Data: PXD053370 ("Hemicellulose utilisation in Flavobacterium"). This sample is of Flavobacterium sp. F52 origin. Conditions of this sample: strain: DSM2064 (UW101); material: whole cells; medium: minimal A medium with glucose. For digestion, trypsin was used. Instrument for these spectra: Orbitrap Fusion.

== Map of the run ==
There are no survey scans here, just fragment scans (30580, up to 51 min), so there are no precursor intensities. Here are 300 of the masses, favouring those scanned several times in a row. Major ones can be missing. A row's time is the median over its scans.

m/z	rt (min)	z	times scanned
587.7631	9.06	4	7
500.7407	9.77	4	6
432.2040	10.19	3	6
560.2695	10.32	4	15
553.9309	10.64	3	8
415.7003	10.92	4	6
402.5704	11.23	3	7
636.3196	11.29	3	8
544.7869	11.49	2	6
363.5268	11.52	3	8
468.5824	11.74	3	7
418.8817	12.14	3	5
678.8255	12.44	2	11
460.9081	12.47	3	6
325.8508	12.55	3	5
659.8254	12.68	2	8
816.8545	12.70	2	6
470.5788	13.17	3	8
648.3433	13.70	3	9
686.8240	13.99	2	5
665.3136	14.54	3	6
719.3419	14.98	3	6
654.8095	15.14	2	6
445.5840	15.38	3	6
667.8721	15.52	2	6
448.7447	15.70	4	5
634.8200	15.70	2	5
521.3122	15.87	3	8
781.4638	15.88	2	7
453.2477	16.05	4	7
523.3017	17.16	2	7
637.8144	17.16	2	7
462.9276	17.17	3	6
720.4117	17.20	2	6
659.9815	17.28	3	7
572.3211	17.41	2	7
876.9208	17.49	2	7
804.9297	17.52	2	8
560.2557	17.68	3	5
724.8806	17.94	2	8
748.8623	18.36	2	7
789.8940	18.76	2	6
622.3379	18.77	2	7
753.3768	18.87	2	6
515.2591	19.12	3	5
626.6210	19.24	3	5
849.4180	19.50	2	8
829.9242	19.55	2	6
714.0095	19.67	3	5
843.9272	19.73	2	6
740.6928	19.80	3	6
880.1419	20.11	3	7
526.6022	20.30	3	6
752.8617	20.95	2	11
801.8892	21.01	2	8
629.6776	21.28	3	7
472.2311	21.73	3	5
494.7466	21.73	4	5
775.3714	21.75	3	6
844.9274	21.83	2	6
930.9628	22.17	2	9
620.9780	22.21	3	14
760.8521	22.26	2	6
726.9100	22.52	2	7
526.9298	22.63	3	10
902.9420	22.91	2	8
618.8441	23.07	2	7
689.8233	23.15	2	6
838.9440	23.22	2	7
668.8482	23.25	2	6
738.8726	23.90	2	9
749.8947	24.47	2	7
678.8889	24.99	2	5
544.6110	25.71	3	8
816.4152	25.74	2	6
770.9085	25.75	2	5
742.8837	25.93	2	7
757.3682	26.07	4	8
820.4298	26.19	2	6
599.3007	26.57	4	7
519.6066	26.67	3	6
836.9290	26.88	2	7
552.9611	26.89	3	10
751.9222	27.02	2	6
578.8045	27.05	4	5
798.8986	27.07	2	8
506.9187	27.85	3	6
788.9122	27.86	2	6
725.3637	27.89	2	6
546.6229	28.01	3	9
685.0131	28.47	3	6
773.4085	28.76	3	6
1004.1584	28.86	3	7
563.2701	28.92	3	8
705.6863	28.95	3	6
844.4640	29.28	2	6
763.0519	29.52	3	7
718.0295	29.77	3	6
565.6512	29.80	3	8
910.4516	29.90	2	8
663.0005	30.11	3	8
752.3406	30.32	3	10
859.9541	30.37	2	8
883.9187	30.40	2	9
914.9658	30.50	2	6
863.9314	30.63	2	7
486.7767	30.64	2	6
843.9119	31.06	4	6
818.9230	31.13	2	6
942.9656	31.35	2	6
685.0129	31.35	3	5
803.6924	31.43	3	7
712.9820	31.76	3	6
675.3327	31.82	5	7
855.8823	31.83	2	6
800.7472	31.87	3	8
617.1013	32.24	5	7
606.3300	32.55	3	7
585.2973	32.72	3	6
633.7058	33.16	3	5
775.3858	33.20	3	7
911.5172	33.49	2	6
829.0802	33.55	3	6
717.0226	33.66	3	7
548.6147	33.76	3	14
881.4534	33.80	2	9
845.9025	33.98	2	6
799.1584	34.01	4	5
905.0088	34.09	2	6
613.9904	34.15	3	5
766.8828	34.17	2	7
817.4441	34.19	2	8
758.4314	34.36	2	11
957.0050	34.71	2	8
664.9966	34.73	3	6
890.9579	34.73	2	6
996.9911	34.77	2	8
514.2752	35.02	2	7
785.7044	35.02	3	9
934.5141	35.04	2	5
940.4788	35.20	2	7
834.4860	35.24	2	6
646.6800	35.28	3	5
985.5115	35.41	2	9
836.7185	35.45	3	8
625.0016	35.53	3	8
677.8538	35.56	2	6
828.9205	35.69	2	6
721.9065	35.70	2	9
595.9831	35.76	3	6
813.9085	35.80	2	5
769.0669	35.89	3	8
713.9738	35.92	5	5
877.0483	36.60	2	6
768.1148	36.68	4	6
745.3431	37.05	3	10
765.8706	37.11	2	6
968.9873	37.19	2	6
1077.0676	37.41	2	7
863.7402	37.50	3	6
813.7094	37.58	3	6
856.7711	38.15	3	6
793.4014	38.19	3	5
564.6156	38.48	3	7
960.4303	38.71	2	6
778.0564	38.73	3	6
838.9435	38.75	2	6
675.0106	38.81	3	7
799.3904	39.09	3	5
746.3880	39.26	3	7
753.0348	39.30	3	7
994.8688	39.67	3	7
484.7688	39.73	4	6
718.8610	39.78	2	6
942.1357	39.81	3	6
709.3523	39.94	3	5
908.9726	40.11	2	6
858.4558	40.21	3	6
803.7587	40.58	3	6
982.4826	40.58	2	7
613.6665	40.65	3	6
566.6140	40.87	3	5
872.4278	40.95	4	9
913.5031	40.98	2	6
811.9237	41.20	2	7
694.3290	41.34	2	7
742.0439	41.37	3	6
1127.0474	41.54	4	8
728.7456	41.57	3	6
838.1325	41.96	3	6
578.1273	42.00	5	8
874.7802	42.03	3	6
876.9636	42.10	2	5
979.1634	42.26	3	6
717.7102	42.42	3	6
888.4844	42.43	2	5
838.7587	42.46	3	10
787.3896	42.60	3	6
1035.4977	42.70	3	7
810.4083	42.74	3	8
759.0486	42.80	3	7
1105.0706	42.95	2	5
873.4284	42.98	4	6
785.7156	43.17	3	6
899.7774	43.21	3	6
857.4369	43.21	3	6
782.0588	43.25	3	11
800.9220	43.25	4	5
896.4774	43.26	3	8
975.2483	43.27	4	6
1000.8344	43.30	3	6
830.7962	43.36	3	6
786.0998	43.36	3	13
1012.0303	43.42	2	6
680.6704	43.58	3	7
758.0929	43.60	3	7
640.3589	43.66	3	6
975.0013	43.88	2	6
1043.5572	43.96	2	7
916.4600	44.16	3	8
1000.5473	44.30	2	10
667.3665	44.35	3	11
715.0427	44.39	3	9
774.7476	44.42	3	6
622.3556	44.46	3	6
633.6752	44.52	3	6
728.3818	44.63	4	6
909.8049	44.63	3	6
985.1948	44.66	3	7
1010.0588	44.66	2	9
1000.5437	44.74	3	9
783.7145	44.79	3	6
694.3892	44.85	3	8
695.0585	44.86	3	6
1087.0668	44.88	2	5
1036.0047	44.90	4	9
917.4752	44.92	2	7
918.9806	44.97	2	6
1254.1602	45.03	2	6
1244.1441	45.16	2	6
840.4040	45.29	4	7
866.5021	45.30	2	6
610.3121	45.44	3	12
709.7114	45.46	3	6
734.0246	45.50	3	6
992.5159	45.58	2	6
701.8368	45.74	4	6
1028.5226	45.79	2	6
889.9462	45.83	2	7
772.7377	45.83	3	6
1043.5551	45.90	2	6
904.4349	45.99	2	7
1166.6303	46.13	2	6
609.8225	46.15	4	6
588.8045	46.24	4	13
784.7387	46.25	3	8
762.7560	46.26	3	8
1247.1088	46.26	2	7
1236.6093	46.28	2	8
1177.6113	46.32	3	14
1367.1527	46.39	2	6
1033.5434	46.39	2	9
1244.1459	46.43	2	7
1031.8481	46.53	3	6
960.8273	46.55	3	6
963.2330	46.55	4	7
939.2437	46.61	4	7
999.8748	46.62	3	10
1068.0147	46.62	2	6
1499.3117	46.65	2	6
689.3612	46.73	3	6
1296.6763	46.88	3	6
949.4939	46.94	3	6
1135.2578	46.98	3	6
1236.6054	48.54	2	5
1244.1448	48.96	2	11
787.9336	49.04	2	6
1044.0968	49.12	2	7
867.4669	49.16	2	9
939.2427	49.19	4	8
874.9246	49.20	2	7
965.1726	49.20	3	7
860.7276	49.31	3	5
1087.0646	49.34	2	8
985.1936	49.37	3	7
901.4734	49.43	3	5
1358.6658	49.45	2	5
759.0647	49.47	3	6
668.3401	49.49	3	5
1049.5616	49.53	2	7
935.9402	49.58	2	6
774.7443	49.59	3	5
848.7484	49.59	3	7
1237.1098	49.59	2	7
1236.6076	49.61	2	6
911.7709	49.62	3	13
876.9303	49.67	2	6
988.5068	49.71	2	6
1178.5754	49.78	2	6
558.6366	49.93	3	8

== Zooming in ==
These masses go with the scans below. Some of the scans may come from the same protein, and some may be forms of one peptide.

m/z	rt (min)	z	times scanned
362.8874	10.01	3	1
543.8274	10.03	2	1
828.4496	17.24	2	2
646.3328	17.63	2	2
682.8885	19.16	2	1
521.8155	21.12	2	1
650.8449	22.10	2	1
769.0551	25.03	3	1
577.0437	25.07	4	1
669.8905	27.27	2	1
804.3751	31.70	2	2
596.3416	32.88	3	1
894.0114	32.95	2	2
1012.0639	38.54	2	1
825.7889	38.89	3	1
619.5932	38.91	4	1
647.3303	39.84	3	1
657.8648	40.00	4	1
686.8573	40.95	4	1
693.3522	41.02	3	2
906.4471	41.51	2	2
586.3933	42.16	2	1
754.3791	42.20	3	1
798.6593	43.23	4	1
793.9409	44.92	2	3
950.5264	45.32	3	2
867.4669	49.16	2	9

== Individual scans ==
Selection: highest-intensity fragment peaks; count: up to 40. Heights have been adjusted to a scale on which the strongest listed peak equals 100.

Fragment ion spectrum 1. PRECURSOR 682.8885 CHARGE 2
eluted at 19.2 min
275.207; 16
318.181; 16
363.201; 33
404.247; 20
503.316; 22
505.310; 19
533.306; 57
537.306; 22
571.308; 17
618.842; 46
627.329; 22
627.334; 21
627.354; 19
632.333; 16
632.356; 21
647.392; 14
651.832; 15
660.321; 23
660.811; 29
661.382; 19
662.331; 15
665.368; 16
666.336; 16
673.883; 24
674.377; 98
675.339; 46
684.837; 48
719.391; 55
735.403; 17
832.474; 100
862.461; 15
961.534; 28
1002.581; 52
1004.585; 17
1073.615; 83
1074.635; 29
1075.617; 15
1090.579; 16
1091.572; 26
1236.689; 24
Best match: KYAGIISEVEKK
Certainty: confident
Marked peaks:
y(2)	275.207
b(3)	363.201
y(3)	404.247
y(4)	503.316
a(5)	505.310
b(5)	533.306
y(10)++	537.306
y(11)++	618.842
y(5)	632.356
prec-H2O++	673.883
prec-NH3++	674.377
y(6)	719.391
y(7)	832.474
b(8)	862.461
b(9)	961.534
y(9)	1002.581
y(10)	1073.615
b(10)	1090.579
y(11)	1236.689

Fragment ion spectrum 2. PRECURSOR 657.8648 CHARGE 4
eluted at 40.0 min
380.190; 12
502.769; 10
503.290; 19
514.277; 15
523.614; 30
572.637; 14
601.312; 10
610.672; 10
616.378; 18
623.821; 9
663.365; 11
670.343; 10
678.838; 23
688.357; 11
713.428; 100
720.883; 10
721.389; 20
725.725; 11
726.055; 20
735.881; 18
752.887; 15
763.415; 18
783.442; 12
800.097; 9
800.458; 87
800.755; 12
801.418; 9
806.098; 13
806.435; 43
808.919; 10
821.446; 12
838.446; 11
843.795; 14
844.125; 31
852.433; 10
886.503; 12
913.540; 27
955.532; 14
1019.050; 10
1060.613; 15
Best match: VLEIHGAHGYLLHQFLSPLTNIR
Certainty: confident
Marked peaks:
internal EIH	380.190
y(4)	503.290
b(14)+++	523.614
b(15)+++	572.637
y(5)	616.378
y(11)++	663.365
y(6)	713.428
b(13)++	720.883
y(7)-NH3	783.442
y(7)	800.458
y(21)+++	806.098
y(22)+++	843.795
y(22)+++ iso1	844.125
y(15)++	886.503
y(8)	913.540
y(18)++	1019.050
y(9)	1060.613

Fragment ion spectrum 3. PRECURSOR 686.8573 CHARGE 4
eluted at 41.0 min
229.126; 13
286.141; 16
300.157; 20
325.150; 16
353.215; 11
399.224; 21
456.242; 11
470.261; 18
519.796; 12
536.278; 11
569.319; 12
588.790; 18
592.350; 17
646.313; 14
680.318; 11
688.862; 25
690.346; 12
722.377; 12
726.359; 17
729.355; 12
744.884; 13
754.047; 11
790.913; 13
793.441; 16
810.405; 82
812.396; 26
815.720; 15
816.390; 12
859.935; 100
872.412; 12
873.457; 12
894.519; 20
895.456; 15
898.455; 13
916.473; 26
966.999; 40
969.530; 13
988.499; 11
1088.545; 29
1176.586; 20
Best match: VAIDAVNETIVMNVVHMDYKGQVAK
Certainty: probable
Marked peaks:
internal DAV	286.141
b(4)	399.224
b(5)	470.261
b(6)	569.319
y(10)++	588.790
y(13)++	744.884
y(7)	793.441
y(14)++	810.405
y(15)++	859.935
b(9)-H2O	895.456
y(16)++	916.473
y(17)++	966.999
y(19)++	1088.545
y(10)	1176.586

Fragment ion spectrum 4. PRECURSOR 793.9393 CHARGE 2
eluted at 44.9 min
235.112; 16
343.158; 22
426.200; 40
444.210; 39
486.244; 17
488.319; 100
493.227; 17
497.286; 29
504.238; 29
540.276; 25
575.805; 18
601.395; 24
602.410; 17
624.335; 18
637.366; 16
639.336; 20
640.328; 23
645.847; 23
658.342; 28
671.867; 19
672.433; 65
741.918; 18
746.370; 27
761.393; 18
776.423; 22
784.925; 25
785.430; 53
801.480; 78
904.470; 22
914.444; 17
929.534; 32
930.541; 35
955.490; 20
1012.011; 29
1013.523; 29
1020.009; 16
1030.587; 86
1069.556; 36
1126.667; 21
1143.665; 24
Best match: NIDTLTQEAISLLR
Certainty: confident
Marked peaks:
b(3)	343.158
b(4)-H2O	426.200
b(4)	444.210
y(4)	488.319
b(5)-NH3	540.276
y(5)	601.395
b(6)-H2O	640.328
b(6)	658.342
y(12)-NH3++	671.867
y(6)	672.433
prec-H2O++	784.925
prec-NH3++	785.430
y(7)	801.480
y(8)	929.534
y(8) iso1	930.541
y(9)	1030.587
y(10)-NH3	1126.667
y(10)	1143.665

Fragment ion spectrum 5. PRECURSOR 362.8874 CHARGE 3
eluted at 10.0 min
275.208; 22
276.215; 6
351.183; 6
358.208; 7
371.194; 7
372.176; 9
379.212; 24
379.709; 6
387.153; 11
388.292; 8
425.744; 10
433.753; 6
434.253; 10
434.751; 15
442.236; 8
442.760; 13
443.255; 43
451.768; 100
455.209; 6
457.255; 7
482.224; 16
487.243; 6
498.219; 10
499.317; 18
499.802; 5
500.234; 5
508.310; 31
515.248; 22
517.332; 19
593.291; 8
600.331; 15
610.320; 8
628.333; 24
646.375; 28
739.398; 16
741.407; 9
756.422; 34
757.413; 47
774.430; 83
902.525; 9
Best match: AIKQEEIKK
Certainty: confident
Marked peaks:
y(2)	275.208
internal EEI	372.176
y(6)-NH3++	379.212
internal QEE	387.153
y(3)	388.292
y(7)-H2O++	442.760
y(7)-NH3++	443.255
y(7)++	451.768
y(4)-H2O	499.317
y(8)-NH3++	499.802
internal QEEI	500.234
y(8)++	508.310
internal KQEE	515.248
y(4)	517.332
y(5)	646.375
y(6)-H2O	756.422
y(6)-NH3	757.413
y(6)	774.430
y(7)	902.525

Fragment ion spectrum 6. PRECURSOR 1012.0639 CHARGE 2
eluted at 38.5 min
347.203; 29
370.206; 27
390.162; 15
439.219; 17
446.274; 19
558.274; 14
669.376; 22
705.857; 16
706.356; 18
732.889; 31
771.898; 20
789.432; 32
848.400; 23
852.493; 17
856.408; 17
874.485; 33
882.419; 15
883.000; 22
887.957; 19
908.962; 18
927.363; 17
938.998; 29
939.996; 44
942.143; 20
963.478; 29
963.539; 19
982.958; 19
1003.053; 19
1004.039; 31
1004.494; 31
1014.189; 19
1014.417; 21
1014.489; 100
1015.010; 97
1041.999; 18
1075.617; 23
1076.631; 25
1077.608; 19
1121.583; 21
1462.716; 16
Best match: LHRDVIVELPYEIVAEK
Certainty: probable
Marked peaks:
b(12)++	732.889
b(13)++	789.432
b(15)++	874.485
b(16)++	938.998
prec-H2O++	1003.053
b(9)	1075.617

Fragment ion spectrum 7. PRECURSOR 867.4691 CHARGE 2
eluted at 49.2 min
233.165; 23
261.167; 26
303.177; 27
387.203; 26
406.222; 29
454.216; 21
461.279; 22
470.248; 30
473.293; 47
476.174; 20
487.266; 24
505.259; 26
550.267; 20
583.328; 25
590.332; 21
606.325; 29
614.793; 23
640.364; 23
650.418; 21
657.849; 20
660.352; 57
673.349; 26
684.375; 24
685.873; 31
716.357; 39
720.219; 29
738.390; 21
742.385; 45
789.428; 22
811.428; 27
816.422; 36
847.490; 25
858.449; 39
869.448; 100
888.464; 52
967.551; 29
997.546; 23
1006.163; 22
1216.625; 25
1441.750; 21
Best match: LFGSITNIDIAEALEK
Certainty: possible
Marked peaks:
a(2)	233.165
b(4)-H2O	387.203
y(6)	660.352
b(7)-NH3	716.357
prec-H2O++	858.449
y(8)	888.464
y(11)	1216.625
b(14)-NH3	1441.750

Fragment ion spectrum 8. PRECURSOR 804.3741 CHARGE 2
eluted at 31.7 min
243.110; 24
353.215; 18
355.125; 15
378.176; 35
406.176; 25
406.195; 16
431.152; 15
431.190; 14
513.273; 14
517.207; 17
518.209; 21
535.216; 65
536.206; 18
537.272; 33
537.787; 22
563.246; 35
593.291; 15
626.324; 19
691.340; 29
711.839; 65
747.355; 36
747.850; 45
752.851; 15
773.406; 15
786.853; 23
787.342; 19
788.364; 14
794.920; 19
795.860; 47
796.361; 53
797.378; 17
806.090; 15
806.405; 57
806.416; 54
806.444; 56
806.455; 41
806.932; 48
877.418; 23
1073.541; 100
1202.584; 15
Best match: NAGYEPVWKDWDK
Certainty: confident
Marked peaks:
b(3)	243.110
a(4)	378.176
b(4)	406.176
y(3)-NH3	431.190
b(5)-H2O	517.207
b(5)	535.216
y(8)++	537.272
y(4)	563.246
y(9)-NH3++	593.291
y(5)	691.340
y(11)++	711.839
y(12)++	747.355
y(12)++ iso1	747.850
prec-NH3++	795.860
prec-NH3++ iso1	796.361
y(6)	877.418
y(8)	1073.541
y(9)	1202.584

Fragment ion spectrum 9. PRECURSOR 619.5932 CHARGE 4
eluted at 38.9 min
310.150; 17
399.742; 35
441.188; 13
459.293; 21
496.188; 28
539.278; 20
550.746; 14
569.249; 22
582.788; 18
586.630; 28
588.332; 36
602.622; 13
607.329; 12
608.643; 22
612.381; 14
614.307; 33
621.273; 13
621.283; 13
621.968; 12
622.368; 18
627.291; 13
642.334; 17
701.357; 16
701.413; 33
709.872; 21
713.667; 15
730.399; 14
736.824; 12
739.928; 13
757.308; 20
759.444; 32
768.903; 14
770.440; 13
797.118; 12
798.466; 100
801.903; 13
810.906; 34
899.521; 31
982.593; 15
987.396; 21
Best match: SNYMVGLKEDKVVLTPLEQAIK
Certainty: probable
Marked peaks:
y(7)++	399.742
y(4)	459.293
b(4)	496.188
y(5)	588.332
y(6)	701.413
y(7)	798.466
y(8)	899.521

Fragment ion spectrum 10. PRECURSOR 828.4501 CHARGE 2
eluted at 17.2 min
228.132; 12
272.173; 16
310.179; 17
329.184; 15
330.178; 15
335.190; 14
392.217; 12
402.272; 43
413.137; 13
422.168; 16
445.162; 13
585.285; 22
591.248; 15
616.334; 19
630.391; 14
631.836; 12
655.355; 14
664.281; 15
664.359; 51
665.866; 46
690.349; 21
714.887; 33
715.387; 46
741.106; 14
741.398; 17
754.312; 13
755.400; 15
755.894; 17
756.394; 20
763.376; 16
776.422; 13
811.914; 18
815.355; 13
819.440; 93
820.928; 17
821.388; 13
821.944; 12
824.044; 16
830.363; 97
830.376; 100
Best match: NLTPDKDKNIDAAIK
Certainty: probable
Marked peaks:
b(2)	228.132
b(3)	329.184
y(4)	402.272
y(6)	630.391
y(12)-H2O++	655.355
y(12)++	664.359
b(13)-NH3++	690.349
y(13)++	714.887
y(13)++ iso1	715.387
b(14)++	755.400
prec-H2O++	819.440

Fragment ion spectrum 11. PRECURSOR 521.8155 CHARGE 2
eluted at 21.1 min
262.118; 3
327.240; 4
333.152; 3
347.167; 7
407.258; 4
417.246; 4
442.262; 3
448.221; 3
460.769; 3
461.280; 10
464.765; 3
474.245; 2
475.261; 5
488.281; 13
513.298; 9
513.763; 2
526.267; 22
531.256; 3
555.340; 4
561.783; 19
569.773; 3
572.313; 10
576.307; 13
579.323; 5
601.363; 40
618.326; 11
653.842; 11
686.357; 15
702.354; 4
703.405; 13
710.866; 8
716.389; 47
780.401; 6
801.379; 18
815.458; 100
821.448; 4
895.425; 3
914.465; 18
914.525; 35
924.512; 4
Best match: KVVDLALER
Certainty: confident
Marked peaks:
b(3)	327.240
y(3)	417.246
b(4)	442.262
y(4)	488.281
prec-NH3++	513.298
b(5)	555.340
y(5)	601.363
y(6)	716.389
y(7)	815.458
y(8)	914.525

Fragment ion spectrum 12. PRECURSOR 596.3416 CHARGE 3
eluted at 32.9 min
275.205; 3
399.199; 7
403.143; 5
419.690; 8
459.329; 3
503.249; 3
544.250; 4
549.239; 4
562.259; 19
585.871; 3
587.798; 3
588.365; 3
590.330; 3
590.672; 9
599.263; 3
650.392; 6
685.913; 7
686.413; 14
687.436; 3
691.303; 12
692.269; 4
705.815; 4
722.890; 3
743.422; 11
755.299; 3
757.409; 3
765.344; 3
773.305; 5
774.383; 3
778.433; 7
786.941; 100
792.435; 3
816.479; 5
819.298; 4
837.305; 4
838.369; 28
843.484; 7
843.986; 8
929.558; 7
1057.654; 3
Best match: TLSDAEIKLEVEALKK
Certainty: confident
Marked peaks:
y(2)	275.205
internal SDAE	403.143
y(4)	459.329
y(10)++	585.871
y(5)	588.365
prec-H2O+++	590.330
prec-NH3+++	590.672
b(6)-H2O	599.263
y(11)++	650.392
y(12)++	685.913
y(6)	687.436
y(13)++	743.422
y(14)-NH3++	778.433
y(14)++	786.941
y(7)	816.479
y(15)++	843.484
y(15)++ iso1	843.986
y(8)	929.558
y(9)	1057.654
Further peaks fit a co-eluting peptide: M[+15.9949]ETWESGIFEYHDK (3+), giving y(3) 399.199, y(4) 562.259, y(5) 691.303, b(7) 837.305, y(6) 838.369

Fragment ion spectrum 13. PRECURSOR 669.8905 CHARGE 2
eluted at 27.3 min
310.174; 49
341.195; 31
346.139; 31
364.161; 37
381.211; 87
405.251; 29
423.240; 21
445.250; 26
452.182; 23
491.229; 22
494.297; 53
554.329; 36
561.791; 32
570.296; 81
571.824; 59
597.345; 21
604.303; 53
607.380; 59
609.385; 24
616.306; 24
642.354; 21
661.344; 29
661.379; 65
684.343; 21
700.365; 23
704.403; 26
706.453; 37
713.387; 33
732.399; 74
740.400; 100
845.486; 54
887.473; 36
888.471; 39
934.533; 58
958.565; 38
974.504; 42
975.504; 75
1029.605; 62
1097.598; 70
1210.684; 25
Best match: KLYNNVILAYK
Certainty: confident
Marked peaks:
y(2)	310.174
y(3)	381.211
b(3)	405.251
b(7)++	423.240
y(4)	494.297
y(5)	607.380
b(5)-NH3	616.306
prec-NH3++	661.379
a(6)	704.403
y(6)	706.453
b(6)	732.399
b(7)	845.486
y(8)	934.533
b(8)	958.565
b(9)	1029.605
y(9)	1097.598
y(10)	1210.684
Further peaks fit a co-eluting peptide: DTFSFAVAGTHGK (2+), giving y(3) 341.195, y(6) 570.296, y(8) 740.400, y(9) 887.473, y(10) 974.504

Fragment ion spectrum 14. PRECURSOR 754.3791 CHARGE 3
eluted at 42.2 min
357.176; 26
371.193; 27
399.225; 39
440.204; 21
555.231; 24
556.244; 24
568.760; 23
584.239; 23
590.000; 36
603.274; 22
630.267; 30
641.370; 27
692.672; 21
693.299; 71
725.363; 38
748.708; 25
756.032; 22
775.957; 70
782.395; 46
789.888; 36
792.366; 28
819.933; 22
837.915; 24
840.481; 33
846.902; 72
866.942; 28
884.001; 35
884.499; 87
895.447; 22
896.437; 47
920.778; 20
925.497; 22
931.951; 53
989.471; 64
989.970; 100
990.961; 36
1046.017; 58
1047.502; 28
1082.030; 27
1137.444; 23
Compared with scan 3, this peptide measures about 483.28 Da lighter. The peaks in common include scan 3's b(4). Moved by the same mass, divided by the ion's charge: that scan's y(10) to 693.299 (y(5) here), y(14)++ to 568.760 (y(9)++ here), y(17)++ to 725.363 (y(12)++ here), y(19)++ to 846.902 (y(14)++ here).
Best match: VAIDAVNETIVMNVVHMDYK
Certainty: confident
Marked peaks:
internal AIDA	371.193
b(4)	399.225
y(4)	556.244
y(9)++	568.760
y(5)	693.299
y(12)++	725.363
prec-NH3+++	748.708
y(13)++	789.888
y(6)	792.366
y(14)-H2O++	837.915
y(14)++	846.902
b(9)-H2O	895.447
y(15)++	896.437
y(16)++	931.951
y(17)++	989.471
y(17)++ iso1	989.970
y(18)++	1046.017

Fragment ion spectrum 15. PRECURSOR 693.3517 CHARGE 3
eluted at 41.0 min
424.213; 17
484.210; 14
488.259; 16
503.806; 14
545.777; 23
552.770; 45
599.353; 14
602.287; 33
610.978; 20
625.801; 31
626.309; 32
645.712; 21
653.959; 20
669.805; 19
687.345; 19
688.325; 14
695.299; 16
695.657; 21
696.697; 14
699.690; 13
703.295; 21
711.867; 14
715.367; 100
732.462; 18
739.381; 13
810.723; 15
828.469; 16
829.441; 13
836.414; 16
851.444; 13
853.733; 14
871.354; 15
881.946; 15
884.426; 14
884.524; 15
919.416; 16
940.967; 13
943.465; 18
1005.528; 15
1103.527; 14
Best match: EFNKQELVDFIISNPER
Certainty: probable
Marked peaks:
y(8)++	488.259
y(9)++	545.777
y(5)	602.287
b(10)++	625.801
prec-H2O+++	687.345
y(6)	715.367
y(7)	828.469
b(16)-H2O++	943.465
b(9)	1103.527

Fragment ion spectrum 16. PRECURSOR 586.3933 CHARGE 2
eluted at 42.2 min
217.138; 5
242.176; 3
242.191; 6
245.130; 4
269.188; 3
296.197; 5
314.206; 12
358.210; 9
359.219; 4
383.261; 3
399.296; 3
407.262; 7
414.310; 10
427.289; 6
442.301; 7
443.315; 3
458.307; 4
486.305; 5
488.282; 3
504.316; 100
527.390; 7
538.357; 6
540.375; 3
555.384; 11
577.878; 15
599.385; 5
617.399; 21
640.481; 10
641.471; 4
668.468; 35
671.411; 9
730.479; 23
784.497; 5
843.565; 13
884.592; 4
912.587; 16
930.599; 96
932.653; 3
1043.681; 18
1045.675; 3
Best match: KISLLLPFLK
Certainty: confident
Marked peaks:
b(5)-H2O++	269.188
internal ISL-H2O	296.197
internal ISL	314.206
internal LPF	358.210
b(7)++	383.261
y(3)	407.262
internal ISLL	427.289
b(4)	442.301
y(4)-H2O	486.305
y(4)	504.316
a(5)	527.390
b(5)-NH3	538.357
b(5)	555.384
prec-NH3++	577.878
y(5)	617.399
b(6)	668.468
y(6)	730.479
y(7)	843.565
a(8)	884.592
b(8)	912.587
y(8)	930.599
y(9)	1043.681

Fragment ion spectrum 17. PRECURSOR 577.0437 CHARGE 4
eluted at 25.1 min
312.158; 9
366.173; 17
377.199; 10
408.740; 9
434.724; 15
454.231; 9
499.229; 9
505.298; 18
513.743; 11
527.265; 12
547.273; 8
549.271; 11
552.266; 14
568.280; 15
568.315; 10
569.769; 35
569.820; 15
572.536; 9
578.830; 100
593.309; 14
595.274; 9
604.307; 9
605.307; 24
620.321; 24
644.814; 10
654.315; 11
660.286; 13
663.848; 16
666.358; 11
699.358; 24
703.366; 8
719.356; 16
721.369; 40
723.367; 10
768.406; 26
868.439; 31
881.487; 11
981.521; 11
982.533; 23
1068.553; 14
Best match: IDHIKEDETGVSLFTDKTEK
Certainty: probable
Marked peaks:
b(3)	366.173
y(3)	377.199
y(7)++	434.724
y(4)	505.298
b(10)++	569.769
prec-H2O++++	572.536
y(11)-NH3++	604.307
y(5)	620.321
b(12)-NH3++	654.315
y(6)-H2O	703.366
b(13)++	719.356
y(6)	721.369
y(7)	868.439
y(8)	981.521
y(9)	1068.553

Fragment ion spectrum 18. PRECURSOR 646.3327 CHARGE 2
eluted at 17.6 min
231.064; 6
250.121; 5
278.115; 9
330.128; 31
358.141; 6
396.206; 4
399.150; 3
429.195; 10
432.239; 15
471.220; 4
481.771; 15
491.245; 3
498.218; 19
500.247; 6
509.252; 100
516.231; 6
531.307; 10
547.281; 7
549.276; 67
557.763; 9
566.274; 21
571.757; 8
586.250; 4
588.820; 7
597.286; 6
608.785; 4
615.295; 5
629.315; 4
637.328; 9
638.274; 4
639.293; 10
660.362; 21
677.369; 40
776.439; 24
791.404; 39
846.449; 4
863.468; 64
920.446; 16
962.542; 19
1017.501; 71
Best match: DDVVSVKPGYGR
Certainty: confident
Marked peaks:
b(2)	231.064
internal GYG	278.115
b(3)	330.128
b(4)	429.195
y(8)++	432.239
y(9)++	481.771
b(5)-H2O	498.218
b(5)	516.231
y(10)++	531.307
y(5)	549.276
y(11)++	588.820
b(6)-H2O	597.286
b(6)	615.295
prec-H2O++	637.328
y(6)	677.369
y(7)	776.439
y(8)-NH3	846.449
y(8)	863.468
y(9)	962.542

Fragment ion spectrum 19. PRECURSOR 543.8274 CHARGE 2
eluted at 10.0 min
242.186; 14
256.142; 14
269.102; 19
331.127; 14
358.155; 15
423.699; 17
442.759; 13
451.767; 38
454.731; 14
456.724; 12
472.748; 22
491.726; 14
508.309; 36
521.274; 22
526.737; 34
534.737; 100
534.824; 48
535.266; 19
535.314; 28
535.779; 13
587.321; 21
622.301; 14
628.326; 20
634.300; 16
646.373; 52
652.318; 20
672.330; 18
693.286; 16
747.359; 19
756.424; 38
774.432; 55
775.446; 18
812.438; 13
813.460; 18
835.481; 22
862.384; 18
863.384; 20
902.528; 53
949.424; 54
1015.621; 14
Same neutral mass as scan 5, at another charge and at about the same time. The peaks in common include scan 5's y(5), y(6), y(7), y(7)++ and y(8)++.
Best match: AIKQEEIKK
Certainty: confident
Marked peaks:
y(7)-H2O++	442.759
y(7)++	451.767
y(8)++	508.309
prec-H2O++	534.824
prec-NH3++	535.314
y(5)	646.373
y(6)-H2O	756.424
y(6)	774.432
y(7)	902.528

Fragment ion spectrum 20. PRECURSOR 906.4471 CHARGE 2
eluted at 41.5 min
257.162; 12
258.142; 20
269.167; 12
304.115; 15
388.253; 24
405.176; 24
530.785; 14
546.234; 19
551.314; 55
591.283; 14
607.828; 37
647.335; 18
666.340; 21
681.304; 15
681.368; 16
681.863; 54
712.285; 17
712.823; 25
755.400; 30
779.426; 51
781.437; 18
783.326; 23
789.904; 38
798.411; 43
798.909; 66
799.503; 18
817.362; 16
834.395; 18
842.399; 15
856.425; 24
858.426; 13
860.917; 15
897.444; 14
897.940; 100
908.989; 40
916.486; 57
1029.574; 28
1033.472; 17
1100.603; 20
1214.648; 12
Best match: TDSFFNALHLDYLQK
Certainty: confident
Marked peaks:
y(2)-NH3	258.142
b(3)	304.115
y(3)	388.253
y(4)	551.314
y(10)++	607.828
y(5)	666.340
y(11)++	681.368
b(6)	712.285
b(12)++	712.823
y(6)	779.426
b(7)	783.326
y(13)-NH3++	789.904
y(13)++	798.411
y(13)++ iso1	798.909
prec-H2O++	897.444
prec-NH3++	897.940
y(7)	916.486
y(8)	1029.574
b(9)	1033.472
y(9)	1100.603
y(10)	1214.648

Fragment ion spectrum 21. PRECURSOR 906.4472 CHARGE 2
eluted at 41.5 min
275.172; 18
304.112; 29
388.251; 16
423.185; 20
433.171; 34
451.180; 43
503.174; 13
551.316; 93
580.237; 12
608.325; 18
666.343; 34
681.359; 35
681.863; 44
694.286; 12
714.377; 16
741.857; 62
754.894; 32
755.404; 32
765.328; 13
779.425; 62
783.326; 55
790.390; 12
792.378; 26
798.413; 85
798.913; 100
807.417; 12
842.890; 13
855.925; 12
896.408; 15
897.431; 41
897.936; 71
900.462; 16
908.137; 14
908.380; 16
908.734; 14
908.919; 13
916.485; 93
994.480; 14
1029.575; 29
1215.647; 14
Same precursor as scan 20 and at about the same time. The peaks in common include scan 20's y(3), y(4), y(5), y(6), y(7), y(8), y(11)++ and y(13)++.
Best match: TDSFFNALHLDYLQK
Certainty: confident
Marked peaks:
y(2)	275.172
b(3)	304.112
y(3)	388.251
a(4)	423.185
b(4)-H2O	433.171
b(4)	451.180
y(4)	551.316
b(5)-H2O	580.237
y(5)	666.343
y(11)++	681.359
y(11)++ iso1	681.863
b(6)-H2O	694.286
y(12)++	754.894
y(6)	779.425
b(7)	783.326
y(13)++	798.413
y(13)++ iso1	798.913
y(14)++	855.925
b(8)	896.408
prec-NH3++	897.936
y(7)	916.485
y(8)	1029.575

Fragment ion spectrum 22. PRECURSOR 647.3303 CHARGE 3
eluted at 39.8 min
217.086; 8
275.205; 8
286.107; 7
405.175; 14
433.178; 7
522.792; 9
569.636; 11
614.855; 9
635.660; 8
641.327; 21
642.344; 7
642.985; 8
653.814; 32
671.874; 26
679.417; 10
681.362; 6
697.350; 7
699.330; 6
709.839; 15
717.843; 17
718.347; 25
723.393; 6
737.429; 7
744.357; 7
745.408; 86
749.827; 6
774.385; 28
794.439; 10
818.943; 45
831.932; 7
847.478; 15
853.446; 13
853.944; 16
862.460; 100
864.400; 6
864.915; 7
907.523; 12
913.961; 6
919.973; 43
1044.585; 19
Relative to scan 21, this peptide measures about 128.09 Da heavier. Shifted by that mass, divided by the ion's charge: that scan's y(4) to 679.417 (y(5) here), y(5) to 794.439 (y(6) here), y(6) to 907.523 (y(7) here), y(7) to 1044.585 (y(8) here), y(11)++ to 745.408 (y(12)++ here).
Best match: TDSFFNALHLDYLQKK
Certainty: confident
Marked peaks:
y(2)	275.205
b(3)-H2O	286.107
y(8)++	522.792
y(10)++	614.855
prec-H2O+++	641.327
y(11)++	671.874
y(5)	679.417
y(12)++	745.408
y(6)	794.439
y(13)++	818.943
y(14)-H2O++	853.446
y(14)-NH3++	853.944
y(14)++	862.460
y(7)	907.523
y(15)++	919.973
y(8)	1044.585

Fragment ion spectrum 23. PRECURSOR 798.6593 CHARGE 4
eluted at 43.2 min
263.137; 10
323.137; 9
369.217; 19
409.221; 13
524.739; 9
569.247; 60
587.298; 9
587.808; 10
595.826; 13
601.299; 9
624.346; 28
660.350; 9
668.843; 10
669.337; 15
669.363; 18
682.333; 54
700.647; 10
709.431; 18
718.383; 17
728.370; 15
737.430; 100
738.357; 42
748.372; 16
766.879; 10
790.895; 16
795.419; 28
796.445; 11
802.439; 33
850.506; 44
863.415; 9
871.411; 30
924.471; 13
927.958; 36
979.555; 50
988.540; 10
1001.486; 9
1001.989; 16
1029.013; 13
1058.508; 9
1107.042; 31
Best match: LRPAEGIIEPNFIMDDKDLTQLIC[+57.0215]AYR
Certainty: confident
Marked peaks:
b(7)++	369.217
y(3)	409.221
y(4)	569.247
b(11)++	595.826
b(6)	624.346
b(12)-H2O++	660.350
b(12)++	669.363
y(5)	682.333
a(7)	709.431
b(7)	737.430
y(18)+++	738.357
y(12)++	748.372
y(6)	795.419
b(8)	850.506
y(14)++	871.411
y(15)++	927.958
b(9)	979.555
y(16)++	1001.486
y(16)++ iso1	1001.989
y(17)++	1058.508
y(18)++	1107.042

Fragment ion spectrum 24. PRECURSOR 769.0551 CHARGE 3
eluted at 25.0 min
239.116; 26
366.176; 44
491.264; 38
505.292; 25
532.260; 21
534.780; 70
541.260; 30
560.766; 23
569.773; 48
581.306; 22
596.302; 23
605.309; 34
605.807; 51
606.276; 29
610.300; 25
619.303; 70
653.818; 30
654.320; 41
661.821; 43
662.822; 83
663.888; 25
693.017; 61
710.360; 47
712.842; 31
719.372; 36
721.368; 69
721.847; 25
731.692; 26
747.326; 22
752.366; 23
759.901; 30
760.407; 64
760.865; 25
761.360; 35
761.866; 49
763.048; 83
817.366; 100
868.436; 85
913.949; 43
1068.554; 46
The same neutral mass as scan 17, at another charge and at about the same time. The peaks in common include scan 17's b(3), b(10)++, b(13)++, y(4), y(6), y(7) and y(9).
Best match: IDHIKEDETGVSLFTDKTEK
Certainty: probable
Marked peaks:
b(3)	366.176
y(8)++	491.264
y(4)	505.292
b(9)-H2O++	532.260
y(9)++	534.780
b(9)++	541.260
b(10)-H2O++	560.766
b(10)++	569.773
b(11)-H2O++	610.300
b(11)++	619.303
b(12)-H2O++	653.818
b(12)-H2O++ iso1	654.320
b(12)++	662.822
y(18)+++	693.017
b(13)-H2O++	710.360
b(13)++	719.372
y(6)	721.368
prec-H2O+++	763.048
y(7)	868.436
y(16)++	913.949
y(9)	1068.554

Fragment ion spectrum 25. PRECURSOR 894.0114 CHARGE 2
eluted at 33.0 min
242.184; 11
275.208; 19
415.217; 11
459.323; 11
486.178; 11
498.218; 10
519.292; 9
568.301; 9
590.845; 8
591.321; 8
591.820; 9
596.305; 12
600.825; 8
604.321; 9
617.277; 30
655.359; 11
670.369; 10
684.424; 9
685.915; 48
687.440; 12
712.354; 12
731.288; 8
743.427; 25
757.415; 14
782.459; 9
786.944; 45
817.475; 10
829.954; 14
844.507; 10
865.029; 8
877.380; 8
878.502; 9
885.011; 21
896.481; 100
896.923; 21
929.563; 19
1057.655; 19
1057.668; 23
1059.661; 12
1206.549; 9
Same neutral mass as scan 12, at another charge and at about the same time. Shared peaks include that scan's y(2), y(4), y(6), y(8), y(9), y(12)++, y(13)++ and y(14)++.
Best match: TLSDAEIKLEVEALKK
Certainty: confident
Marked peaks:
internal IK	242.184
y(2)	275.208
y(4)	459.323
b(11)-H2O++	591.321
b(11)-NH3++	591.820
b(6)	617.277
y(12)++	685.915
y(6)	687.440
b(7)-H2O	712.354
y(13)++	743.427
y(14)++	786.944
prec-H2O++	885.011
y(8)	929.563
y(9)	1057.655

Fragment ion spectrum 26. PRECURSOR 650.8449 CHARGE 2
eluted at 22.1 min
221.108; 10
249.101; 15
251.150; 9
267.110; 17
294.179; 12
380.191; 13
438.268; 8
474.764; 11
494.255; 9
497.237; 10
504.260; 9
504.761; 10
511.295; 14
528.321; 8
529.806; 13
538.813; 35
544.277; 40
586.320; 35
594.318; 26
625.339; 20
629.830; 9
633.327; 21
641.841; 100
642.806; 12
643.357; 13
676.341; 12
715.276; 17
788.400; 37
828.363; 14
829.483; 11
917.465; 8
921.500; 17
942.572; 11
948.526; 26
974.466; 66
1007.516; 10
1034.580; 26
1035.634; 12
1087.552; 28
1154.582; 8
Best match: EHLDKAIEAFK
Certainty: confident
Marked peaks:
b(2)-H2O	249.101
b(2)	267.110
y(2)	294.179
b(3)	380.191
y(4)	494.255
b(9)++	504.260
b(9)++ iso1	504.761
y(10)++	586.320
prec-H2O++	641.841
b(6)-H2O	676.341
y(8)	921.500
b(9)	1007.516
y(9)	1034.580
b(10)	1154.582

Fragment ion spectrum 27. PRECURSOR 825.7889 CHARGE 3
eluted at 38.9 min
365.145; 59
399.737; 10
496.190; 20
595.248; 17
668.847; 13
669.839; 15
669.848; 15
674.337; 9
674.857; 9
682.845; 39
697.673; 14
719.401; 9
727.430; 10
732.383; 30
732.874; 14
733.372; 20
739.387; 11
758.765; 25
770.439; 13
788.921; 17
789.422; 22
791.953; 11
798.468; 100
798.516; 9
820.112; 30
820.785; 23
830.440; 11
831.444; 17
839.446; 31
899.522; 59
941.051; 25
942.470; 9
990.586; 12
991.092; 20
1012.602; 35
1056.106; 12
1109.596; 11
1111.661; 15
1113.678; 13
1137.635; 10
The same neutral mass as scan 9, in a different charge state and at about the same time. Recurring here: scan 9's b(4), y(7), y(7)++ and y(8).
Best match: SNYMVGLKEDKVVLTPLEQAIK
Certainty: probable
Marked peaks:
b(3)	365.145
y(7)++	399.737
b(4)	496.190
b(5)	595.248
b(12)-NH3++	674.337
b(12)++	682.845
y(13)++	727.430
b(13)++	732.383
y(20)+++	758.765
b(14)++	788.921
b(14)++ iso1	789.422
y(14)++	791.953
y(7)	798.468
prec-NH3+++	820.112
b(15)-H2O++	830.440
b(15)++	839.446
y(8)	899.522
y(17)++	941.051
y(18)++	990.586
y(18)++ iso1	991.092
y(9)	1012.602
y(19)++	1056.106
y(10)	1111.661
y(20)++	1137.635

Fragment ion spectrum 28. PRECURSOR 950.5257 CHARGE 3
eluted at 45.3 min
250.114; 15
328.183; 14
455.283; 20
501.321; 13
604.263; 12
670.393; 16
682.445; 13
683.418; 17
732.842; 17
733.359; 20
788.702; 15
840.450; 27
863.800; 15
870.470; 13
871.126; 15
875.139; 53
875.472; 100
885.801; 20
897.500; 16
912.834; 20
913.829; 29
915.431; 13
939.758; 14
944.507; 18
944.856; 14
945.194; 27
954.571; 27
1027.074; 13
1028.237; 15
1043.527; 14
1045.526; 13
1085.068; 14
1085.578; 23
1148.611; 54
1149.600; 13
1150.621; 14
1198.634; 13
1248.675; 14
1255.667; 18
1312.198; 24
Best match: LLLDVQDFLIENTKFDLPAEFLKK
Certainty: probable
Marked peaks:
internal LDV	328.183
b(4)	455.283
y(14)++	840.450
y(22)+++	875.139
y(22)+++ iso1	875.472
y(23)+++	912.834
b(8)	944.507
prec-NH3+++	944.856
prec-NH3+++ iso1	945.194
y(17)++	1027.074
b(19)-NH3++	1085.068
b(19)-NH3++ iso1	1085.578
y(19)++	1148.611
b(20)-NH3++	1149.600
y(21)++	1255.667
y(22)++	1312.198

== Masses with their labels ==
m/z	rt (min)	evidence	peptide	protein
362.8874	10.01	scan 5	AIKQEEIKK	Trigger factor domain-containing protein (A0A444VU77)
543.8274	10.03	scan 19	AIKQEEIKK	Trigger factor domain-containing protein (A0A444VU77)
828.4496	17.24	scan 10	NLTPDKDKNIDAAIK	-
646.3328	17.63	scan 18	DDVVSVKPGYGR	rplI
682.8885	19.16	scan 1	KYAGIISEVEKK	-
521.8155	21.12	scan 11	KVVDLALER	Trigger factor domain-containing protein (A0A444VU77)
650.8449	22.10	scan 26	EHLDKAIEAFK	-
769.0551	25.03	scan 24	IDHIKEDETGVSLFTDKTEK	-
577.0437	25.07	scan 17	IDHIKEDETGVSLFTDKTEK	-
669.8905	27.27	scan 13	KLYNNVILAYK	-
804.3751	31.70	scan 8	NAGYEPVWKDWDK	thiH
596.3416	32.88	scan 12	TLSDAEIKLEVEALKK	thiH
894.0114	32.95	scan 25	TLSDAEIKLEVEALKK	thiH
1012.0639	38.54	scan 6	LHRDVIVELPYEIVAEK	rplI
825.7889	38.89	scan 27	SNYMVGLKEDKVVLTPLEQAIK	-
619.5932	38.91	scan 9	SNYMVGLKEDKVVLTPLEQAIK	-
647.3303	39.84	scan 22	TDSFFNALHLDYLQKK	thiH
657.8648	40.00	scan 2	VLEIHGAHGYLLHQFLSPLTNIR	-
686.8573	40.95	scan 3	VAIDAVNETIVMNVVHMDYKGQVAK	Trigger factor domain-containing protein (A0A444VU77)
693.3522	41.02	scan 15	EFNKQELVDFIISNPER	-
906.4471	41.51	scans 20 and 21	TDSFFNALHLDYLQK	thiH
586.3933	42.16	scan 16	KISLLLPFLK	-
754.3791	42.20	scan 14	VAIDAVNETIVMNVVHMDYK	Trigger factor domain-containing protein (A0A444VU77)
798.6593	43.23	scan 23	LRPAEGIIEPNFIMDDKDLTQLIC[+57.0215]AYR	thiH
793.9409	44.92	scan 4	NIDTLTQEAISLLR	-
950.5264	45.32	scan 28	LLLDVQDFLIENTKFDLPAEFLKK	Trigger factor domain-containing protein (A0A444VU77)
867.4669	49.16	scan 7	LFGSITNIDIAEALEK (uncertain)	rplI, if the peptide is right

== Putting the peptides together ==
- Scans 3, 5, 11, 14, 19 and 28: 5 peptides of Trigger factor domain-containing protein (NU08_4055, A0A444VU77, Flavobacterium anhuiense). These scans cover residues 6-30, 61-77 and 291-314 of its 440 residues.
- Scans 6 and 18: 2 peptides of Large ribosomal subunit protein bL9 (rplI, A0A444VSQ4, Flavobacterium anhuiense). These scans cover residues 16-27 and 130-146 of its 146 residues. Scan 7 may belong here too.
- Scans 8, 12, 20, 21, 22, 23 and 25: 5 peptides of 2-iminoacetate synthase (thiH, A0AAC9GH67, Flavobacterium anhuiense). These scans cover residues 104-119, 233-248, 261-287 and 355-367 of its 370 residues.